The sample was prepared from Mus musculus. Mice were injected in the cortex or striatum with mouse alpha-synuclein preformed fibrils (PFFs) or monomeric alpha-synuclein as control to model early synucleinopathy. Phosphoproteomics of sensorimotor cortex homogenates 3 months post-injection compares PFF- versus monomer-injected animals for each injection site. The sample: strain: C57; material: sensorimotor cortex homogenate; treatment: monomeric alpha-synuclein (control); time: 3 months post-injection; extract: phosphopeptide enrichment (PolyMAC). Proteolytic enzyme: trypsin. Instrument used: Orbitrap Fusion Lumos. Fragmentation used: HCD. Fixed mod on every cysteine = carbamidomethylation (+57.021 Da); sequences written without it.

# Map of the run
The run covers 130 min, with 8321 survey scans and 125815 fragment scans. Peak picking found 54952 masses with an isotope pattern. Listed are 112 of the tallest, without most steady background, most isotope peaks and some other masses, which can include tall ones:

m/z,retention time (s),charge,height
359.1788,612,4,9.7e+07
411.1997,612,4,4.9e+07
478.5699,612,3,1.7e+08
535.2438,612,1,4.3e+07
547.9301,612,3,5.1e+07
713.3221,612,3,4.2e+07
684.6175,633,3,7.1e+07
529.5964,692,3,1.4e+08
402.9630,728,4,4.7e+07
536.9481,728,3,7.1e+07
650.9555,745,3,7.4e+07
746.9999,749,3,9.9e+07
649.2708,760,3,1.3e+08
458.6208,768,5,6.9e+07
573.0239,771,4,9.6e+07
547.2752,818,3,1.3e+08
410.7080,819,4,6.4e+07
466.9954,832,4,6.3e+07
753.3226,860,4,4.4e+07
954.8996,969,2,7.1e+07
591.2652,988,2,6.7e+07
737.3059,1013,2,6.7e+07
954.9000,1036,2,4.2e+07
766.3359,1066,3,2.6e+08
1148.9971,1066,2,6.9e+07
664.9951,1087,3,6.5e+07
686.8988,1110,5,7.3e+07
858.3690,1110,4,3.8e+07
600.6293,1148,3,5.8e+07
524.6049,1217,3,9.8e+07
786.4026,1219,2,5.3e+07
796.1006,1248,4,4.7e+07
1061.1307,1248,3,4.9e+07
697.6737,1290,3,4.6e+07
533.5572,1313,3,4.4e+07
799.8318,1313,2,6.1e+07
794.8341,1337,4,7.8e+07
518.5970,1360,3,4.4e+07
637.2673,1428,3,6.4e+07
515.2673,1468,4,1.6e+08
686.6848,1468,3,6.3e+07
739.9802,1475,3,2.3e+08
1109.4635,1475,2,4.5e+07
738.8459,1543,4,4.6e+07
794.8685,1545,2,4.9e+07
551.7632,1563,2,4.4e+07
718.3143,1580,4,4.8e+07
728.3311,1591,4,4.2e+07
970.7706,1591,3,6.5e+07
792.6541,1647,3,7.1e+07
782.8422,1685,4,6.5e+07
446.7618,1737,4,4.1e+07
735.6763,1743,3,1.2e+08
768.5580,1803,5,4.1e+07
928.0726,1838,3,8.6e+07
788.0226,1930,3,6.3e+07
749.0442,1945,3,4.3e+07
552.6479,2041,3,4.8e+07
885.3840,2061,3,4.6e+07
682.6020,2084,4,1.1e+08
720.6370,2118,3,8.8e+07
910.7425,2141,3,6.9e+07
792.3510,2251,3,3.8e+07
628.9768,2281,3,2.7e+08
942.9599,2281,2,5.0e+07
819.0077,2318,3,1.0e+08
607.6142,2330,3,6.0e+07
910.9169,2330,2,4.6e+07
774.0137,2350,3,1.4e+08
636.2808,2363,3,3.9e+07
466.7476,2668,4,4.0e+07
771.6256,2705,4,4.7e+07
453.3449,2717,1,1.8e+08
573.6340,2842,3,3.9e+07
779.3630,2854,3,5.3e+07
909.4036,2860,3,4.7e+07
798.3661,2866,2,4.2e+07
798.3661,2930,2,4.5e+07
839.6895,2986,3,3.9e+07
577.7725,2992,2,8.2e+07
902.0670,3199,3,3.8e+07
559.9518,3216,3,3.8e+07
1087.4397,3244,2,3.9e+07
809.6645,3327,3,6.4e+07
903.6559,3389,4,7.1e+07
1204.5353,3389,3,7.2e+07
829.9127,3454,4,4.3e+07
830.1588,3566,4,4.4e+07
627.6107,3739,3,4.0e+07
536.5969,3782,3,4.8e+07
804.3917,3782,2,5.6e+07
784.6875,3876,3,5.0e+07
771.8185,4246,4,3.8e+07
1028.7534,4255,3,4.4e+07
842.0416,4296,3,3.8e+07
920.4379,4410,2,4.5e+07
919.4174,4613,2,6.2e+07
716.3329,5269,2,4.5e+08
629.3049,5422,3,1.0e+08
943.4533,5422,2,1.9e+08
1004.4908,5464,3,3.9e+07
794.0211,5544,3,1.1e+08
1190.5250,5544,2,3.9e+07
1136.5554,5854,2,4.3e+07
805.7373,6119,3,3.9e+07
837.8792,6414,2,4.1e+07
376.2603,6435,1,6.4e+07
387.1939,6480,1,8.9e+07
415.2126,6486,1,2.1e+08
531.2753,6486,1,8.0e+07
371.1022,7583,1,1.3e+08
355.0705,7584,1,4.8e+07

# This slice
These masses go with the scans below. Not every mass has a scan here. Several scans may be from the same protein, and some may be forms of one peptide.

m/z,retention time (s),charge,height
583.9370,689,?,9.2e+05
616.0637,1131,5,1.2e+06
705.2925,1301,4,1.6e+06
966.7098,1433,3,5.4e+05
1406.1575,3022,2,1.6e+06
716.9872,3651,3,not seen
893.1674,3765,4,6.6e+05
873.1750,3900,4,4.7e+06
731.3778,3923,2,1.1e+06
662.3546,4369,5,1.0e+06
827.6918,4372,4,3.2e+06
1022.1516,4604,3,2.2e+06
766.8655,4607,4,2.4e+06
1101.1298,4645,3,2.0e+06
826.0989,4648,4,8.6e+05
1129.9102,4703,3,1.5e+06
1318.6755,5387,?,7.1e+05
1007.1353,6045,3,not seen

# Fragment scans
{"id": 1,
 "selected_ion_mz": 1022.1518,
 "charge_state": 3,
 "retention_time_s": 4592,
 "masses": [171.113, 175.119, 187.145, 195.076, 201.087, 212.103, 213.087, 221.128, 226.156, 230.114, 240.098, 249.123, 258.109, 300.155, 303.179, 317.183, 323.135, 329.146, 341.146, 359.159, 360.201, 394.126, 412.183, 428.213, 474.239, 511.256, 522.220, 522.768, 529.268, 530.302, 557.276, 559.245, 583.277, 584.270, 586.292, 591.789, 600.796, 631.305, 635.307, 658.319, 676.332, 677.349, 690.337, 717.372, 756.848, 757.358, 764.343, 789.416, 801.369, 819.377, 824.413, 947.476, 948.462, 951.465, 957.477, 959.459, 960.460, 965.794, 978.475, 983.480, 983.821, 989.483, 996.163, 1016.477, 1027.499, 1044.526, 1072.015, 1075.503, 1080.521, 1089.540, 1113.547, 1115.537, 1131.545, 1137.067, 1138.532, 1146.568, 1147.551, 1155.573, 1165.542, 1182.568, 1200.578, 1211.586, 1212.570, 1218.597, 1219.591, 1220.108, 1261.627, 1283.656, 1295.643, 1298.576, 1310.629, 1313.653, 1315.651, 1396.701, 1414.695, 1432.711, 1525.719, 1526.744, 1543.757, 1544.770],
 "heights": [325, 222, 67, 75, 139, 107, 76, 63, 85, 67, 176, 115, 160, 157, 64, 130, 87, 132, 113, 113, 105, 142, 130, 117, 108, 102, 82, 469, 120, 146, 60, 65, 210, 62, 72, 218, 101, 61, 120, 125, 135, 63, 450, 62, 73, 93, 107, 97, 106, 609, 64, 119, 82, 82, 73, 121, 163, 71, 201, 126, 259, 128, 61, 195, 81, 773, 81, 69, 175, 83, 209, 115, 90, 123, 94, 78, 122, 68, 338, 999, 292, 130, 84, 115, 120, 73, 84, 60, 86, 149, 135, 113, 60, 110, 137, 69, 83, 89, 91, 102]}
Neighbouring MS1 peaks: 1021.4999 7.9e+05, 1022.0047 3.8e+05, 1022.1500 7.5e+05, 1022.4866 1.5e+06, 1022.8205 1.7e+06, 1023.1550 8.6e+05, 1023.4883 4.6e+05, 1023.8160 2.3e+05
Interpretation: VAEQTFIKDDYLETLSS(+79.97)PKECGLGQR, probability 98%
Protein: SH3-containing GRB2-like protein 3-interacting protein 1 (Sgip1, Q8VD37)
Explained peaks: y9 (1044.526) | y7 (819.377) | y9(2+) (522.768) | y6 (690.337) | b2 (171.113) | y11-H3PO4 (1200.578) | y1 (175.119) | y10-H3PO4 (1113.547) | prec-NH3(3+) (1016.477) | EQ-H2O internal (240.098) | EQ internal (258.109) | b3 (300.155) | y11 (1298.576) | y5 (530.302) | DDY internal (394.126) | AE internal (201.087) | y13-H3PO4 (1414.695) | b6 (676.332) | b11 (1310.629) | AEQ internal (329.146) | prec-H3PO4(3+) (989.483) | b6-H2O (658.319) | b10 (1147.551) | y16(2+) (959.459) | b5 (529.268) | y21-H3PO4(2+) (1219.591) | y8 (947.476) | b4 (428.213) | TF internal (249.123) | EQT-H2O internal (341.146) | EQT internal (359.159) | y12-H3PO4 (1313.653) | b25-H3PO4(2+) (1396.701) | y8(2+) (474.239) | QT-H2O internal (212.103) | y7-H2O (801.369) | y3 (360.201) | b5-H2O (511.256) | y14-H3PO4 iso1 (1544.770) | y11-H3PO4(2+) (600.796) | b7 (789.416) | y19(2+) (1138.532) | y14-H3PO4 (1543.757) | PK internal (226.156) | y19-H3PO4(2+) (1089.540) | KDDY internal (522.220) | y9-NH3 (1027.499) | y13(2+) (756.848) | QT internal (230.114) | y2 (303.179) | TF-CO internal (221.128) | y10-H3PO4(2+) (557.276)

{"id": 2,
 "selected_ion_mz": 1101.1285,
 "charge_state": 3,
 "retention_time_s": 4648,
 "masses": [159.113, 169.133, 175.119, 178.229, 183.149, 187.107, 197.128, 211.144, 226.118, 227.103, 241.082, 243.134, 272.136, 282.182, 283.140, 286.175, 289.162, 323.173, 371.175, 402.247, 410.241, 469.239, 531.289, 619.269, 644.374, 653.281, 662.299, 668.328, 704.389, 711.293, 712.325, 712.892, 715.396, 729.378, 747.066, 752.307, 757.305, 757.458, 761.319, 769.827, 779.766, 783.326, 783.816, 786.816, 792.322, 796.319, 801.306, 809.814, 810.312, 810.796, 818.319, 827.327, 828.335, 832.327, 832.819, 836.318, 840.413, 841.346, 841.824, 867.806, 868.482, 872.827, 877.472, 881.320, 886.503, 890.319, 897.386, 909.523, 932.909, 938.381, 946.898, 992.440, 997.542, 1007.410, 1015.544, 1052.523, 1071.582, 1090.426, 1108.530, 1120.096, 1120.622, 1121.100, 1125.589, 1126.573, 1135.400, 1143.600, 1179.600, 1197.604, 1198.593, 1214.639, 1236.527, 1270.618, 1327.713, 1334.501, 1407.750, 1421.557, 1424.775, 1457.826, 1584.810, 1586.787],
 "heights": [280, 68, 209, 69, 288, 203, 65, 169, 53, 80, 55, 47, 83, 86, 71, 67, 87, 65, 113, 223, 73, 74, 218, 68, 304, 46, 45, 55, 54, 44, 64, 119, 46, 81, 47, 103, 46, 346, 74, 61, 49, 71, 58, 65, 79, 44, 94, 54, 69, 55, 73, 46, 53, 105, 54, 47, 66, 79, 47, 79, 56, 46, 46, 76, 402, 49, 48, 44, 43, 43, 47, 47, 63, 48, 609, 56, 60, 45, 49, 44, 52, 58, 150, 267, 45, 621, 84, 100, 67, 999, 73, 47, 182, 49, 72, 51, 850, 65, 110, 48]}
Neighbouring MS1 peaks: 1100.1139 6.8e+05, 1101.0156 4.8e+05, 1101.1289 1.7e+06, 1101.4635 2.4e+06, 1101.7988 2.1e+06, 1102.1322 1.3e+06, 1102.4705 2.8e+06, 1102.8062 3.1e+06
Interpretation: SVVNS(+79.97)PHHS(+79.97)TQS(+79.97)DTCPLAQEEILEINR, probability 50% or SVVNS(+79.97)PHHST(+79.97)QS(+79.97)DTCPLAQEEILEINR, probability 5% or SVVNS(+79.97)PHHS(+79.97)T(+79.97)QSDTCPLAQEEILEINR, probability 5% or SVVNS(+79.97)PHHS(+79.97)TQSDT(+79.97)CPLAQEEILEINR, probability 5% or another sequence or form, probability 35%
Positional isomers that this scan does not fully resolve.
Protein: Voltage-gated potassium channel KCNC1 (Kcnc1, P15388), if the peptide is right
Explained peaks for the leading candidate: y10 (1214.639) | y12 (1424.775) | y9 (1143.600) | y8 (1015.544) | y7 (886.503) | y6 (757.458) | y5 (644.374) | PL-CO internal (183.149) | a2 (159.113) | y9-NH3 (1126.573) | y3 (402.247) | y4 (531.289) | y1 (175.119) | b2 (187.107) | y11 (1327.713) | PL internal (211.144) | y9-H2O (1125.589) | y12(2+) (712.892) | CPL internal (371.175) | y13 (1584.810) | y10-NH3 (1197.604) | y2 (289.162) | PLA internal (282.182) | y2-NH3 (272.136) | b5-H3PO4 (469.239) | b11-H3PO4 (1236.527) | PLAQ internal (410.241) | y12-NH3 (1407.750) | b7-H2O (783.326) | b3 (286.175) | b8-H3PO4 (840.413) | y8-H2O (997.542) | y7-H2O (868.482) | PLAQEE internal (668.328) | b11 (1334.501) | b15-H3PO4(2+) (890.319) | b9-H3PO4 (1007.410) | EI internal (243.134) | b19-NH3(2+) (1135.400) | b8 (938.381)

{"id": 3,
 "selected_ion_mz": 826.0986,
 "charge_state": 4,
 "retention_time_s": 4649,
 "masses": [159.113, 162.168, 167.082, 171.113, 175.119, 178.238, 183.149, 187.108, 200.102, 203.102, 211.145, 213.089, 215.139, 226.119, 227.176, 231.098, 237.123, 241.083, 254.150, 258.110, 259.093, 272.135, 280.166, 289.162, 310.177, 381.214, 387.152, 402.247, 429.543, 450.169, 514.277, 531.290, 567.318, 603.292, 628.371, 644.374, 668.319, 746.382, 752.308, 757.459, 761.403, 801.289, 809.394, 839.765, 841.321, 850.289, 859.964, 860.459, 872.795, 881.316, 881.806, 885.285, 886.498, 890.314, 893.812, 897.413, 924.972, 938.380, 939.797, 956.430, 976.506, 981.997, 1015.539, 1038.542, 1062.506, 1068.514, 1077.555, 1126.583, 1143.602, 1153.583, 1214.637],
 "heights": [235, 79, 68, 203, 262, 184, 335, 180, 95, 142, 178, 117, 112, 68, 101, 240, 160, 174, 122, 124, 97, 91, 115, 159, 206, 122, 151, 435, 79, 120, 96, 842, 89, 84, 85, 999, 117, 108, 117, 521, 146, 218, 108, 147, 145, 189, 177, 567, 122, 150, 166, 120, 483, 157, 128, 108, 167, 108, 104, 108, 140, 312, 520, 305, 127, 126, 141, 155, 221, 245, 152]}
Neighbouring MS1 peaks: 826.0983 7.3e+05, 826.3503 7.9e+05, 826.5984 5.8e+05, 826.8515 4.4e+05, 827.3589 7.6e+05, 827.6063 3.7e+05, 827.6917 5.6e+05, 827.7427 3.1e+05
Interpretation: SVVNS(+79.97)PHHS(+79.97)TQS(+79.97)DTCPLAQEEILEINR, probability 20% or SVVNS(+79.97)PHHSTQS(+79.97)DT(+79.97)CPLAQEEILEINR, probability 15% or SVVNS(+79.97)PHHST(+79.97)QS(+79.97)DTCPLAQEEILEINR, probability 15% or SVVNS(+79.97)PHHS(+79.97)T(+79.97)QSDTCPLAQEEILEINR, probability 15% or another sequence or form, probability 35%
Positional isomers that this scan does not fully resolve.
Protein: Voltage-gated potassium channel KCNC1 (Kcnc1, P15388), if the peptide is right
Explained peaks for the leading candidate: y5 (644.374) | y4 (531.290) | y6 (757.459) | y8 (1015.539) | y7 (886.498) | y3 (402.247) | PL-CO internal (183.149) | y1 (175.119) | EE-CO internal (231.098) | a2 (159.113) | y9 (1143.602) | b14-H2O(2+) (850.289) | b2 (187.108) | PL internal (211.145) | EE-H2O internal (241.083) | y2 (289.162) | b15-H3PO4(2+) (890.314) | y9-NH3 (1126.583) | y10 (1214.637) | QEE internal (387.152) | QE internal (258.110) | b8 (938.380) | IL internal (227.176) | EE internal (259.093) | AQ internal (200.102) | y2-NH3 (272.135)

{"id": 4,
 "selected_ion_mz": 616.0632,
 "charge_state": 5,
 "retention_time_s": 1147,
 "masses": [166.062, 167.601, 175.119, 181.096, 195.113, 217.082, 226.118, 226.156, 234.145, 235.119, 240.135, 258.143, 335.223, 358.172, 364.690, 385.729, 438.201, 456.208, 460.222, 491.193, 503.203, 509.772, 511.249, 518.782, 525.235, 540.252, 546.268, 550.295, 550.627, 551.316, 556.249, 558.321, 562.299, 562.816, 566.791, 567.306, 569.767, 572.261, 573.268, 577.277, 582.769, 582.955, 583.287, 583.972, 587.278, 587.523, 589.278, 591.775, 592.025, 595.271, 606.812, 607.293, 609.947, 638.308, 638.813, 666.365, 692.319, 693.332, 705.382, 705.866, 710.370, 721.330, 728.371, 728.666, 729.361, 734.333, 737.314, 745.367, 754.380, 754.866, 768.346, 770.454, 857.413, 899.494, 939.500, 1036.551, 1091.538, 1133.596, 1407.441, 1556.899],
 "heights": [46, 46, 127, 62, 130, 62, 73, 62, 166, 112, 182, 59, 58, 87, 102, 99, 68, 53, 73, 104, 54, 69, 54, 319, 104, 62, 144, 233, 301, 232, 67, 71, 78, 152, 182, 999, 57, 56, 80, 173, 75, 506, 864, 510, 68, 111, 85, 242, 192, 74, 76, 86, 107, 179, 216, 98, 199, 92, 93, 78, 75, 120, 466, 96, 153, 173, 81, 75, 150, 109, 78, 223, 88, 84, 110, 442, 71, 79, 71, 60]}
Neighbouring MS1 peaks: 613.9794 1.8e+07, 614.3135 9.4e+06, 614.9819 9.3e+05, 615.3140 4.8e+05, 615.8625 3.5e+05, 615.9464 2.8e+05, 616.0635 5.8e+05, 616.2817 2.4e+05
Interpretation: EKDTDSTGS(+79.97)PDRDGMQPSPHEPPYHSK via the M+1 peak, probability 55% or EKDTDS(+79.97)TGSPDRDGMQPSPHEPPYHSK via the M+1 peak, probability 10% or EKDTDST(+79.97)GSPDRDGMQPSPHEPPYHSK via the M+1 peak, probability 5% or EKDT(+79.97)DSTGSPDRDGMQPSPHEPPYHSK via the M+1 peak, probability 5% or another sequence or form, probability 25%
Positional isomers that this scan does not fully resolve.
Protein: SH3-containing GRB2-like protein 3-interacting protein 1 (Sgip1, Q8VD37)
Explained peaks for the leading candidate: y6 (728.371) | y11(2+) iso1 (638.813) | y18(3+) (692.319) | b2-H2O (240.135) | y11(2+) (638.308) | y2 (234.145) | y9(2+) (546.268) | y6(2+) (364.690) | y12-H2O(2+) (693.332) | y7 (857.413) | y6-H2O (710.370) | y9 (1091.538) | b2 (258.143) | b4-H2O (456.208)

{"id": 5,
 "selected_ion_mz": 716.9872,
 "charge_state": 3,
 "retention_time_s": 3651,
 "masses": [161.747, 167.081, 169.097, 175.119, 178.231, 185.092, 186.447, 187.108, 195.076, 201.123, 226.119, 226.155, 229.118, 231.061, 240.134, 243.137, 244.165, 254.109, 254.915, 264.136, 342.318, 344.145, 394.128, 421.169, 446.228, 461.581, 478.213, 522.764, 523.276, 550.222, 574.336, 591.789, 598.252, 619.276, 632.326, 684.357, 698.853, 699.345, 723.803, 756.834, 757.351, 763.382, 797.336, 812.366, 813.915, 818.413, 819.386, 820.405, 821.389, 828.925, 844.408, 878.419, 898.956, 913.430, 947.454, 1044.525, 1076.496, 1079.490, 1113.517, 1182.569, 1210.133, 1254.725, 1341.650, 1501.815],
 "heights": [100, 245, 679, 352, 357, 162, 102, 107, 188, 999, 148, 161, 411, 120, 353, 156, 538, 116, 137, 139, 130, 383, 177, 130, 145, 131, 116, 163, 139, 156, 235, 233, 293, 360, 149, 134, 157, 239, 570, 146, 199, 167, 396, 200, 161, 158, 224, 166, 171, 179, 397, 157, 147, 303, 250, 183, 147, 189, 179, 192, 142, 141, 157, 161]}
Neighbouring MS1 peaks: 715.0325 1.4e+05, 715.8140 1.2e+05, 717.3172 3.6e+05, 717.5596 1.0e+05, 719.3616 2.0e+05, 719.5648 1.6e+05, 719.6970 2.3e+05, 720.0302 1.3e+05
Interpretation: DDYLETLSS(+79.97)PKECGLGQR via the M+1 peak, probability 35% or DDYLET(+79.97)LSSPKECGLGQR via the M+1 peak, probability 15% or DDYLETLS(+79.97)SPKECGLGQR via the M+1 peak, probability 15% or another sequence or form, probability 35%
Positional isomers that this scan does not fully resolve.
Protein: SH3-containing GRB2-like protein 3-interacting protein 1 (Sgip1, Q8VD37), if the peptide is right
Explained peaks for the leading candidate: y1 (175.119) | y8 (947.454) | y7 (819.386) | y14-H2O(2+) (812.366) | y9 (1044.525) | y15-H3PO4(2+) (828.925) | b3 (394.128) | y9(2+) (522.764) | y13(2+) (756.834) | b2 (231.061)

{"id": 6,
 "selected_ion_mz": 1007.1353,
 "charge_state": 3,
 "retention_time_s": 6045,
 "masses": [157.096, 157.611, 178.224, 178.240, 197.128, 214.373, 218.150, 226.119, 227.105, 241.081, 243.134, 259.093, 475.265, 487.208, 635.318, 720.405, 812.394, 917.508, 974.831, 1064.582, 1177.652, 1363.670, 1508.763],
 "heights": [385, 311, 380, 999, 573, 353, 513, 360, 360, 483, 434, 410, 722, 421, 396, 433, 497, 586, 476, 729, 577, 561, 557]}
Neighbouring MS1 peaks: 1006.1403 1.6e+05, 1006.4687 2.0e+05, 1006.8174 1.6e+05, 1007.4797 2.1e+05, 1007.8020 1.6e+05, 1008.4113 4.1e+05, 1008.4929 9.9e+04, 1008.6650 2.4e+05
Interpretation: VGAGS(+79.97)QTVETGSETEEEAIFESLIWAAK, probability 20% or VGAGSQT(+79.97)VETGSETEEEAIFESLIWAAK, probability 15% or VGAGSQTVETGS(+79.97)ETEEEAIFESLIWAAK, probability 10% or VGAGSQTVET(+79.97)GSETEEEAIFESLIWAAK, probability 10% or another sequence or form, probability 45%
Positional isomers that this scan does not fully resolve.
Protein: G-protein coupled receptor-associated sorting protein 1 (Gprasp1, Q5U4C1), if the peptide is right
Explained peaks for the leading candidate: y9 (1064.582) | y4 (475.265) | y8 (917.508) | y10 (1177.652) | y2 (218.150) | b2 (157.096)

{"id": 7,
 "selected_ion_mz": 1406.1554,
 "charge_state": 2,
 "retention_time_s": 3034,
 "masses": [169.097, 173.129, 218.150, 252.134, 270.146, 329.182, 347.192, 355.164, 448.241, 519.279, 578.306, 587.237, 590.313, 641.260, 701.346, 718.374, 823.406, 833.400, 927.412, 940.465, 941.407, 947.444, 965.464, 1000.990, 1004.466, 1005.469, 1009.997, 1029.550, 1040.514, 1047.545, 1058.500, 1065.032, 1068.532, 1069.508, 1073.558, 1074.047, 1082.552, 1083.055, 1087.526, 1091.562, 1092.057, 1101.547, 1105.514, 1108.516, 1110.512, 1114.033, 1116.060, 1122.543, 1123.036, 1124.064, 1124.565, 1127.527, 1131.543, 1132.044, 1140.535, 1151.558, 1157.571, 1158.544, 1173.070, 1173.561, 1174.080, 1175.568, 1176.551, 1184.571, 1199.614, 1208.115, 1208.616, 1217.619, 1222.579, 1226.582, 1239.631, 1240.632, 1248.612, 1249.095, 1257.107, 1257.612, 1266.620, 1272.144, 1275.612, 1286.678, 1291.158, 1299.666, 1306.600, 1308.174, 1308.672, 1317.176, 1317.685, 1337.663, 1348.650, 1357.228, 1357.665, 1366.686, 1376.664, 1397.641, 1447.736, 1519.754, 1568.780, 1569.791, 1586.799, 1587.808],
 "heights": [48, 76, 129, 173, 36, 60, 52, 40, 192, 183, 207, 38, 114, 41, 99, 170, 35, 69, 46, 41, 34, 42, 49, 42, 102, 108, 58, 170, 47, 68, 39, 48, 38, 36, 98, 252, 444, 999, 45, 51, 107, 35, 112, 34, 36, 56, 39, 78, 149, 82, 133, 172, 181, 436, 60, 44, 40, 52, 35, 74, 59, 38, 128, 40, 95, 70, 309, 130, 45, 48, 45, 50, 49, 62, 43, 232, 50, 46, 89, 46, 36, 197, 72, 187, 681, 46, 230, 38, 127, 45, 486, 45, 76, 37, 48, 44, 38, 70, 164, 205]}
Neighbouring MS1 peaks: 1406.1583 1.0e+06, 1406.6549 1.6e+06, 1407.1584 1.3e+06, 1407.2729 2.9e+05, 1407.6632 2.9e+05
Interpretation: T(+79.97)VPATPPRTGS(+79.97)PLTVATGNDQAATEAK, probability 80% or TVPAT(+79.97)PPRTGS(+79.97)PLTVATGNDQAATEAK, probability 15%
Positional isomers that this scan does not fully resolve.
Protein: SH3-containing GRB2-like protein 3-interacting protein 1 (Sgip1, Q8VD37)
Explained peaks for the leading candidate: y22-H3PO4(2+) iso1 (1083.055) | y22-H3PO4(2+) (1082.552) | y22(2+) iso1 (1132.044) | y13-H2O (1257.612) | y16 iso1 (1587.808) | y4 (448.241) | y5 (519.279) | y22(2+) (1131.543) | PAT-H2O internal (252.134) | b11-H3PO4 (1127.527) | y7 (718.374) | y16 (1586.799) | y22-NH3(2+) (1123.036) | y2 (218.150) | y12 (1176.551) | y6 (590.313) | y11 (1105.514) | y10 iso1 (1005.469) | y10 (1004.466) | y7-NH3 (701.346) | y13 (1275.612) | y22-H2O(2+) (1122.543) | y14 (1376.664) | y23-NH3(2+) (1173.561) | y16-H2O iso1 (1569.791) | y8 (833.400) | y3-H2O (329.182) | y12-H2O (1158.544) | y3 (347.192) | y25-H2O(2+) (1257.107) | y9 (947.444) | b10 (1058.500) | b13-H3PO4 (1337.663) | y16-H2O (1568.780) | prec-NH3(2+) (1397.641) | PAT internal (270.146) | y23-H2O(2+) (1173.070)

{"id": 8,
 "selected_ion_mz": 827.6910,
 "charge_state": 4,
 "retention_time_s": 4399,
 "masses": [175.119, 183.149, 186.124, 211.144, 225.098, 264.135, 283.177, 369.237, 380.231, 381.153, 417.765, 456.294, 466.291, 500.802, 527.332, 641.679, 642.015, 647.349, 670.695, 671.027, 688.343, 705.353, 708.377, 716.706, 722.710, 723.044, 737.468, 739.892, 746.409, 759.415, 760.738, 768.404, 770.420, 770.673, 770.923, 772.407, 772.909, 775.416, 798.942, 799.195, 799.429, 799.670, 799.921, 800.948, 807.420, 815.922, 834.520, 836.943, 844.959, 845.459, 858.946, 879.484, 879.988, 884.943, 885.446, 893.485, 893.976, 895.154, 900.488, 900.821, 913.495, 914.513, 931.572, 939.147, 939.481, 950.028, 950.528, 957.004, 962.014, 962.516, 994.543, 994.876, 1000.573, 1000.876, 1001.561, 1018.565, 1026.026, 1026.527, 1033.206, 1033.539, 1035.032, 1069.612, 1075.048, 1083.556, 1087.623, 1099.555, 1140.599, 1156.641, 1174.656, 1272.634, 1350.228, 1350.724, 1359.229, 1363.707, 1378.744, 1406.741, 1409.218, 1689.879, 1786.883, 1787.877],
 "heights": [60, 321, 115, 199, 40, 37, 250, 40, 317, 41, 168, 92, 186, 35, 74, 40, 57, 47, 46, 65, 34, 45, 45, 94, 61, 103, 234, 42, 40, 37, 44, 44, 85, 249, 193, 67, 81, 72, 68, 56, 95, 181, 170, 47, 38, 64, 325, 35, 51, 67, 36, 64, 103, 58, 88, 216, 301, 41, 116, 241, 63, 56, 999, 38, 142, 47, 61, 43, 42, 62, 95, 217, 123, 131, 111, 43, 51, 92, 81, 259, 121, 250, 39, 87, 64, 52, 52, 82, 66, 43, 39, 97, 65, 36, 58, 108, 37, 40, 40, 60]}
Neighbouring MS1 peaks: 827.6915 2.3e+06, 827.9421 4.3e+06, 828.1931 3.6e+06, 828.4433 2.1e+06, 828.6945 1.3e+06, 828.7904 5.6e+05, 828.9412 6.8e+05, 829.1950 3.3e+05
Interpretation: LPPGKPGVGDVSRPFSPPIHSSS(+79.97)PPPIAPLAR, probability 85% or another sequence or form, probability 15%
Protein: SH3-containing GRB2-like protein 3-interacting protein 1 (Sgip1, Q8VD37)
Explained peaks: y9 (931.572) | y8 (834.520) | a2 (183.149) | PPGK internal (380.231) | y30(3+) iso1 (1033.539) | PGK internal (283.177) | y7 (737.468) | b18(2+) (893.485) | b2 (211.144) | y9(2+) (466.291) | y8(2+) (417.765) | b10-H2O (900.488) | y4 (456.294) | y30(3+) (1033.206) | y5 (527.332) | b17(2+) iso1 (845.459) | y12-H3PO4 (1174.656) | y27-H3PO4(2+) (1359.229) | y11-H3PO4 (1087.623) | b19(2+) iso1 (950.528) | y17-NH3 iso1 (1787.877) | y1 (175.119) | b17(2+) (844.959) | b19(2+) (950.028) | y13(2+) (705.353) | b20(2+) (1018.565) | y12 (1272.634) | y17-NH3 (1786.883) | y7(2+) (369.237) | y27(3+) (939.147) | y16(2+) (858.946) | y10-H3PO4(2+) (500.802)

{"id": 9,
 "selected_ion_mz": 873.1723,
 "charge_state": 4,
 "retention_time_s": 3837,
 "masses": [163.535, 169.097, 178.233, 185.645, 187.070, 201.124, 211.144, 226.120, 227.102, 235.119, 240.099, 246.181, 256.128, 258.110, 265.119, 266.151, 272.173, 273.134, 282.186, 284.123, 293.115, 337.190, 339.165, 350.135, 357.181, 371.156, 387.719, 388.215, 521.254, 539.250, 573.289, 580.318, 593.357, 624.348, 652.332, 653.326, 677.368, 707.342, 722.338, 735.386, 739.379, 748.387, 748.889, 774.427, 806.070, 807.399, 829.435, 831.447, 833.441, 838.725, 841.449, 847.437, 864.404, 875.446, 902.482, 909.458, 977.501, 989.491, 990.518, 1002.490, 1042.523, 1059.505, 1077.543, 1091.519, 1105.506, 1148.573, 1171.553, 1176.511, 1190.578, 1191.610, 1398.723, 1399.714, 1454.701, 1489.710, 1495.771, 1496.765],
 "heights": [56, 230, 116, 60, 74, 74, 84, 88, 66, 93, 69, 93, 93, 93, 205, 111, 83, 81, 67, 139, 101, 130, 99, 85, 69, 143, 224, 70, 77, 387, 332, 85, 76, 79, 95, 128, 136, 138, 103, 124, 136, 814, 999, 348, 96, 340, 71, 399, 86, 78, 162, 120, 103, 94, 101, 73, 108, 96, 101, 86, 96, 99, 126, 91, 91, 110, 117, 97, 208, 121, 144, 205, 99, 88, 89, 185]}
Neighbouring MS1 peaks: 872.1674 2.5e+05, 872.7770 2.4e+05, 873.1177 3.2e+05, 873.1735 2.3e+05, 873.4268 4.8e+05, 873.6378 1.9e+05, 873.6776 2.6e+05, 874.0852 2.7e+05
Interpretation: EQVVT(+79.97)PPAASDIPADSPAPAPPGPTGSAGPPGPPGPR, probability 55% or EQVVTPPAASDIPADS(+79.97)PAPAPPGPTGSAGPPGPPGPR, probability 25% or EQVVTPPAAS(+79.97)DIPADSPAPAPPGPTGSAGPPGPPGPR, probability 10%
Positional isomers that this scan does not fully resolve.
Protein: SH3-containing GRB2-like protein 3-interacting protein 1 (Sgip1, Q8VD37)
Explained peaks for the leading candidate: y17(2+) iso1 (748.889) | y17(2+) (748.387) | y9 (831.447) | PPAASD internal (539.250) | y8 (774.427) | y8(2+) (387.719) | y16 iso1 (1399.714) | y16 (1398.723) | PADS internal (371.156) | PAD internal (284.123) | y17-H2O(2+) (739.379) | y7 (677.368) | PPAA internal (337.190) | b11-H3PO4 (1077.543) | PPA internal (266.151) | y10 (902.482) | b3-H2O (339.165) | b9-H3PO4 (875.446) | SPA internal (256.128) | b2 (258.110) | y17 (1495.771) | AGP internal (226.120) | y6 (580.318) | y2 (272.173) | b2-H2O (240.099) | b3 (357.181)

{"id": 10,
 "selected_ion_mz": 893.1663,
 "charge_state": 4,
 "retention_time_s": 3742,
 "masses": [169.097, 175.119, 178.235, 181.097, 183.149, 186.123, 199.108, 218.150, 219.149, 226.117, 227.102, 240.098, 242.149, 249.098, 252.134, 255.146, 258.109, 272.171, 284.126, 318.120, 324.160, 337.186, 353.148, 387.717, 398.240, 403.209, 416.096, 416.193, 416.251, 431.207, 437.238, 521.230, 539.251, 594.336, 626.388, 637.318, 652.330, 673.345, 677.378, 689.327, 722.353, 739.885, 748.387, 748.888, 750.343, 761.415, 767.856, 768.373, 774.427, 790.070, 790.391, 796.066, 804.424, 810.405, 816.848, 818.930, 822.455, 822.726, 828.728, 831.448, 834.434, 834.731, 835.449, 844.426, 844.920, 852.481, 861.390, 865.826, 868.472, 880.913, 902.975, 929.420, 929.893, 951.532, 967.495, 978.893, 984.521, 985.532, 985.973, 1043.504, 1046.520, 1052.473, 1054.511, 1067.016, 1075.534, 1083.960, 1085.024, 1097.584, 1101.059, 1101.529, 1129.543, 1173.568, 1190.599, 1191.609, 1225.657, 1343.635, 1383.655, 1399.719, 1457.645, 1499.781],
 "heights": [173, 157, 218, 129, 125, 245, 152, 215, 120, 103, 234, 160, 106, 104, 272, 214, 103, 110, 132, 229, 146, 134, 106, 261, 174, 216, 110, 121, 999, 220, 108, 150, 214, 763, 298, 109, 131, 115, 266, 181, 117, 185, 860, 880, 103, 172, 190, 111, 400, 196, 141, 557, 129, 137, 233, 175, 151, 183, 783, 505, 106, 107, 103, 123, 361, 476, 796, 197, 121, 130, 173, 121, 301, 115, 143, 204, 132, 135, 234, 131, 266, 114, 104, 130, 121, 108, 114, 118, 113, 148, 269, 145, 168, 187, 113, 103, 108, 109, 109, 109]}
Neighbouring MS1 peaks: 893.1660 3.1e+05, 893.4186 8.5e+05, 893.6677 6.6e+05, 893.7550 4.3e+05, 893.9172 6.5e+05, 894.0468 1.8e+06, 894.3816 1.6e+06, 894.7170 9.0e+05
Interpretation: EQVVT(+79.97)PPAASDIPADS(+79.97)PAPAPPGPTGSAGPPGPPGPR, probability 65% or EQVVTPPAAS(+79.97)DIPADS(+79.97)PAPAPPGPTGSAGPPGPPGPR, probability 15% or EQVVT(+79.97)PPAAS(+79.97)DIPADSPAPAPPGPTGSAGPPGPPGPR, probability 5%
Positional isomers that this scan does not fully resolve.
Protein: SH3-containing GRB2-like protein 3-interacting protein 1 (Sgip1, Q8VD37)
Explained peaks for the leading candidate: y17(2+) iso1 (748.888) | y17(2+) (748.387) | y9 (831.448) | y8 (774.427) | y7 (677.378) | y8(2+) (387.717) | y2-NH3 (255.146) | b12-H3PO4 iso1 (1191.609) | b12-H3PO4 (1190.599) | b2-H2O (240.098) | y1 (175.119) | b8-H3PO4 (804.424) | y2 (272.171) | b2 (258.109)

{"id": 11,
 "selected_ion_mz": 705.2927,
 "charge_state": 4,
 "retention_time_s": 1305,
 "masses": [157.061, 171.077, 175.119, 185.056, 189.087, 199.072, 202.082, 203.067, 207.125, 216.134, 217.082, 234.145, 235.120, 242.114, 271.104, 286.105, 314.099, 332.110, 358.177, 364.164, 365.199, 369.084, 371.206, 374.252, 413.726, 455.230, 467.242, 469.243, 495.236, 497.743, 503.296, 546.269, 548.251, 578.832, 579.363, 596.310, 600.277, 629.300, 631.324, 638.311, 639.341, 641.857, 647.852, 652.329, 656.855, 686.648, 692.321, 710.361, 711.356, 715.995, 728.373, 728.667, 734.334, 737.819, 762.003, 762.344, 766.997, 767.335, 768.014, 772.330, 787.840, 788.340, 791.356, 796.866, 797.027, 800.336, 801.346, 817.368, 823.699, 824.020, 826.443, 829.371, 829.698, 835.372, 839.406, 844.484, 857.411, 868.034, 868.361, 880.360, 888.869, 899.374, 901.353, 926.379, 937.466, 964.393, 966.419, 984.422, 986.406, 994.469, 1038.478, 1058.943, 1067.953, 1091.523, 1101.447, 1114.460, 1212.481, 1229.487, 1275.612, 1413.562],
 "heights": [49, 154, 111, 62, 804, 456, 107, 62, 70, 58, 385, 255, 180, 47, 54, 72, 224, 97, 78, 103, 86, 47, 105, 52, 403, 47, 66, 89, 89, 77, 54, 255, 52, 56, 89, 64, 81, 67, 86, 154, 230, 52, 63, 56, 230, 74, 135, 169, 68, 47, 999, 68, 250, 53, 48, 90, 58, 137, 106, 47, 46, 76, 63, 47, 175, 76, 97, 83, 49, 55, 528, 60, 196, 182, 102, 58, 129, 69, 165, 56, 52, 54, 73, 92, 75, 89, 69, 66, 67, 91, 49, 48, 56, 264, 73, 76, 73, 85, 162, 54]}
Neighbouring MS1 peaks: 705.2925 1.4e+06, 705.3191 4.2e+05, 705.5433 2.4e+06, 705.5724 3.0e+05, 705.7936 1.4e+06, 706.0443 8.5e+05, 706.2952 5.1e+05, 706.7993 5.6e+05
Interpretation: DTDSTGS(+79.97)PDRDGMQPSPHEPPYHSK, probability 85% or DTDS(+79.97)TGSPDRDGMQPSPHEPPYHSK, probability 10% or DTDST(+79.97)GSPDRDGMQPSPHEPPYHSK, probability 5%
Positional isomers that this scan does not fully resolve.
Protein: SH3-containing GRB2-like protein 3-interacting protein 1 (Sgip1, Q8VD37)
Explained peaks for the leading candidate: y6 (728.373) | a2 (189.087) | b2-H2O (199.072) | b2 (217.082) | y9 (1091.523) | y2 (234.145) | y9(2+) (546.269) | b3-H2O (314.099) | y22(3+) (829.698) | PH internal (235.120) | y6-H2O (710.361) | y23(3+) iso1 (868.361) | y11 (1275.612) | y11(2+) (638.311) | y20(3+) iso1 (767.335) | y18(3+) (692.321) | y7 (857.411) | y3 (371.206) | PHE internal (364.164) | y7-H2O (839.406) | b3 (332.110) | y8 (994.469) | PPYH internal (495.236) | y5 (631.324) | PPY internal (358.177) | y8(2+) (497.743) | PH-CO internal (207.125) | y23(3+) (868.034) | y6-NH3 (711.356) | y11-H2O(2+) (629.300) | DS internal (203.067) | DS-H2O internal (185.056) | y2-H2O (216.134) | y20(3+) (766.997) | PSPHE internal (548.251)

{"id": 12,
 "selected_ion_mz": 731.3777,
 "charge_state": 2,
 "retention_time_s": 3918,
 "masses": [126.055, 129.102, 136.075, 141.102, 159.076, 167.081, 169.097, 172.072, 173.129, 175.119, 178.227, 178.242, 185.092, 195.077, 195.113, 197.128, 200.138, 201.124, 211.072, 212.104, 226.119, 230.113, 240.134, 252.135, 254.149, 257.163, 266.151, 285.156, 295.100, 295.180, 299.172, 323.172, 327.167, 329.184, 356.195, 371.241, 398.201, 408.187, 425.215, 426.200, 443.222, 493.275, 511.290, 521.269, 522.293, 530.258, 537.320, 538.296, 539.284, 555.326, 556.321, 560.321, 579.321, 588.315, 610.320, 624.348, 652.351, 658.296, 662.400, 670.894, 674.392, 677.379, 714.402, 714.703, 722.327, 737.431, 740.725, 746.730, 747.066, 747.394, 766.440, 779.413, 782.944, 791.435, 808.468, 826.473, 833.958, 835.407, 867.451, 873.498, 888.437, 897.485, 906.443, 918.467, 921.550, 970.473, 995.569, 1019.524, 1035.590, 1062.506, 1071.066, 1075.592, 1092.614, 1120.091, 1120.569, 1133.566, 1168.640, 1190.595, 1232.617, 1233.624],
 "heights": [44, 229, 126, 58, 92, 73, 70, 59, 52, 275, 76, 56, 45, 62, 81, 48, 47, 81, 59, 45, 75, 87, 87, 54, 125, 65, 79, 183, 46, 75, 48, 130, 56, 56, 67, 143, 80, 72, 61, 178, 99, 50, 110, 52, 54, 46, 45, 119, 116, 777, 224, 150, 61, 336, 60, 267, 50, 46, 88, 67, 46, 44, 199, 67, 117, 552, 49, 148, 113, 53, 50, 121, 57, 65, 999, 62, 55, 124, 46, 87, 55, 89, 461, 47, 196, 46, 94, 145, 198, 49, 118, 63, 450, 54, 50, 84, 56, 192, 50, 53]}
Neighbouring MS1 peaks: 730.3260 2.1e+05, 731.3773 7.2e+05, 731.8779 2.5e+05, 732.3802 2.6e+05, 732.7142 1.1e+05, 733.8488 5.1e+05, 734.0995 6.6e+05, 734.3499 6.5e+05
Interpretation: ASIGNIALS(+79.97)PSPVR, probability 95%
Protein: SH3-containing GRB2-like protein 3-interacting protein 1 (Sgip1, Q8VD37)
Explained peaks: y8-H3PO4 (808.468) | y5 (555.326) | y7-H3PO4 (737.431) | y8 (906.443) | y11-H3PO4 (1092.614) | y1 (175.119) | y6-H3PO4 (624.348) | y10-H3PO4 (1035.590) | y9-H3PO4 (921.550) | y11 (1190.595) | IGN internal (285.156) | b5-NH3 (426.200) | y9 (1019.524) | y3 (371.241) | b3-H2O (254.149) | y7 (835.407) | b6-H2O (538.296) | y6 (722.327) | b6-NH3 (539.284) | b5 (443.222) | b2 (159.076) | y10 (1133.566) | SI internal (201.124) | PS-H2O internal (167.081) | GNIA internal (356.195) | y2-NH3 (257.163) | b5-H2O (425.215) | b7-NH3 (610.320) | GN internal (172.072) | b4 (329.184) | y8-H2O (888.437) | SI-CO internal (173.129) | y12(2+) (652.351) | PV internal (197.128) | NIA internal (299.172) | PS internal (185.092) | y5-H2O (537.320)

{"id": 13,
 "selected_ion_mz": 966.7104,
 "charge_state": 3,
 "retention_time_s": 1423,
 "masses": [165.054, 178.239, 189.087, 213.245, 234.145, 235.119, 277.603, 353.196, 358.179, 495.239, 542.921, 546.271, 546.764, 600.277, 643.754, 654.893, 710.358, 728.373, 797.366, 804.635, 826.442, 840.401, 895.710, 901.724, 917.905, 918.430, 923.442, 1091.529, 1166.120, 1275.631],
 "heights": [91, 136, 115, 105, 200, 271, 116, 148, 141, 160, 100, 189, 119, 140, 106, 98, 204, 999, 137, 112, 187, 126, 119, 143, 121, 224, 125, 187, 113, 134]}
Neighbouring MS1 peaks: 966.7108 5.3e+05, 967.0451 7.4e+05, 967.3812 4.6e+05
Interpretation: DTDS(+79.97)TGS(+79.97)PDRDGMQPSPHEPPYHSK, probability 15% or DT(+79.97)DSTGS(+79.97)PDRDGMQPSPHEPPYHSK, probability 10% or DTDST(+79.97)GS(+79.97)PDRDGMQPSPHEPPYHSK, probability 10% or DTDSTGS(+79.97)PDRDGMQPS(+79.97)PHEPPYHSK, probability 5% or another sequence or form, probability 60%
Positional isomers that this scan does not fully resolve.
Protein: SH3-containing GRB2-like protein 3-interacting protein 1 (Sgip1, Q8VD37), if the peptide is right
Explained peaks for the leading candidate: y6 (728.373) | PH internal (235.119) | y6-H2O (710.358) | y2 (234.145) | y9(2+) (546.271) | y9 (1091.529) | PPYH internal (495.239) | y3-H2O (353.196) | PPY internal (358.179) | a2 (189.087)

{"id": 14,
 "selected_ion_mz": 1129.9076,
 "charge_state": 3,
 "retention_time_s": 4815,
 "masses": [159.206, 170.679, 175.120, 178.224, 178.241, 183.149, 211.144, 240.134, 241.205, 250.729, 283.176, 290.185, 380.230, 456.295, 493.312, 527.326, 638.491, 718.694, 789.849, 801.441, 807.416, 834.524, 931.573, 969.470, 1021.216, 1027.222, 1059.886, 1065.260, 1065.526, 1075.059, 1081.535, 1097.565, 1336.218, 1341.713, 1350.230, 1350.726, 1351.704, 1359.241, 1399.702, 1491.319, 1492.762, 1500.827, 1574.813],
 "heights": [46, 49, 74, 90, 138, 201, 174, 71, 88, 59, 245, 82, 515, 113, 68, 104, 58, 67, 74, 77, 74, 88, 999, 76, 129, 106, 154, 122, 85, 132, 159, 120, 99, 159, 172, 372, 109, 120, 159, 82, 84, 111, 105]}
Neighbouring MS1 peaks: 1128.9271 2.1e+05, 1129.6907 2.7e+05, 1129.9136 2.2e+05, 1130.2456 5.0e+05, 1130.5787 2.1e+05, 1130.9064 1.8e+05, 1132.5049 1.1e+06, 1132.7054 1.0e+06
Interpretation: LPPGKPGVGDVSRPFSPPIHS(+79.97)SS(+79.97)PPPIAPLAR, probability 20% or LPPGKPGVGDVSRPFS(+79.97)PPIHSSS(+79.97)PPPIAPLAR, probability 15% or LPPGKPGVGDVSRPFSPPIHSS(+79.97)S(+79.97)PPPIAPLAR, probability 15% or LPPGKPGVGDVS(+79.97)RPFSPPIHSSS(+79.97)PPPIAPLAR, probability 10% or another sequence or form, probability 40%
Positional isomers that this scan does not fully resolve.
Protein: SH3-containing GRB2-like protein 3-interacting protein 1 (Sgip1, Q8VD37), if the peptide is right
Explained peaks for the leading candidate: y9 (931.573) | PPGK internal (380.230) | PGK internal (283.176) | a2 (183.149) | b2 (211.144) | y10-NH3 (1081.535) | y4 (456.295) | b16-NH3 (1574.813) | y5 (527.326) | y8 (834.524) | b3-H2O (290.185) | y1 (175.120) | b5 (493.312)

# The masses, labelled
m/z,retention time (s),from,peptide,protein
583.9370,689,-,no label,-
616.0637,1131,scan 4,EKDTDSTGS(+79.97)PDRDGMQPSPHEPPYHSK via the M+1 peak (site uncertain),Sgip1
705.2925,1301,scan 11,DTDSTGS(+79.97)PDRDGMQPSPHEPPYHSK (site uncertain),Sgip1
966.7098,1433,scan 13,DTDS(+79.97)TGS(+79.97)PDRDGMQPSPHEPPYHSK (only a guess),"Sgip1, if the peptide is right"
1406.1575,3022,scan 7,T(+79.97)VPATPPRTGS(+79.97)PLTVATGNDQAATEAK (site uncertain),Sgip1
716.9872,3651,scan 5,DDYLETLSS(+79.97)PKECGLGQR via the M+1 peak (only a guess),"Sgip1, if the peptide is right"
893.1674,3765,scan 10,EQVVT(+79.97)PPAASDIPADS(+79.97)PAPAPPGPTGSAGPPGPPGPR (site uncertain),Sgip1
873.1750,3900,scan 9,EQVVT(+79.97)PPAASDIPADSPAPAPPGPTGSAGPPGPPGPR (site uncertain),Sgip1
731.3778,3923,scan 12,ASIGNIALS(+79.97)PSPVR,Sgip1
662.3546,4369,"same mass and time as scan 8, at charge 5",LPPGKPGVGDVSRPFSPPIHSSS(+79.97)PPPIAPLAR,Sgip1
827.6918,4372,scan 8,LPPGKPGVGDVSRPFSPPIHSSS(+79.97)PPPIAPLAR,Sgip1
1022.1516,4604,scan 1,VAEQTFIKDDYLETLSS(+79.97)PKECGLGQR,Sgip1
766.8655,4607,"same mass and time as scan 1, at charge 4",VAEQTFIKDDYLETLSS(+79.97)PKECGLGQR,Sgip1
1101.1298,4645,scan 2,SVVNS(+79.97)PHHS(+79.97)TQS(+79.97)DTCPLAQEEILEINR (uncertain),"Kcnc1, if the peptide is right"
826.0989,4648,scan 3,SVVNS(+79.97)PHHS(+79.97)TQS(+79.97)DTCPLAQEEILEINR (only a guess),"Kcnc1, if the peptide is right"
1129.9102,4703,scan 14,LPPGKPGVGDVSRPFSPPIHS(+79.97)SS(+79.97)PPPIAPLAR (only a guess),"Sgip1, if the peptide is right"
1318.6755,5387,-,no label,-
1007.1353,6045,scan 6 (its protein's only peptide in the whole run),VGAGS(+79.97)QTVETGSETEEEAIFESLIWAAK (only a guess),"Gprasp1, if the peptide is right (rests on one peptide)"

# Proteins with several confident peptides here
- Scans 1, 4, 7, 8, 9, 10, 11 and 12: 7 peptides of SH3-containing GRB2-like protein 3-interacting protein 1 (Sgip1, Q8VD37). These scans cover residues 19-45, 141-154, 255-281, 331-367, 382-407 and 469-500 of its 806 residues. Scans 5, 13 and 14 may belong here too.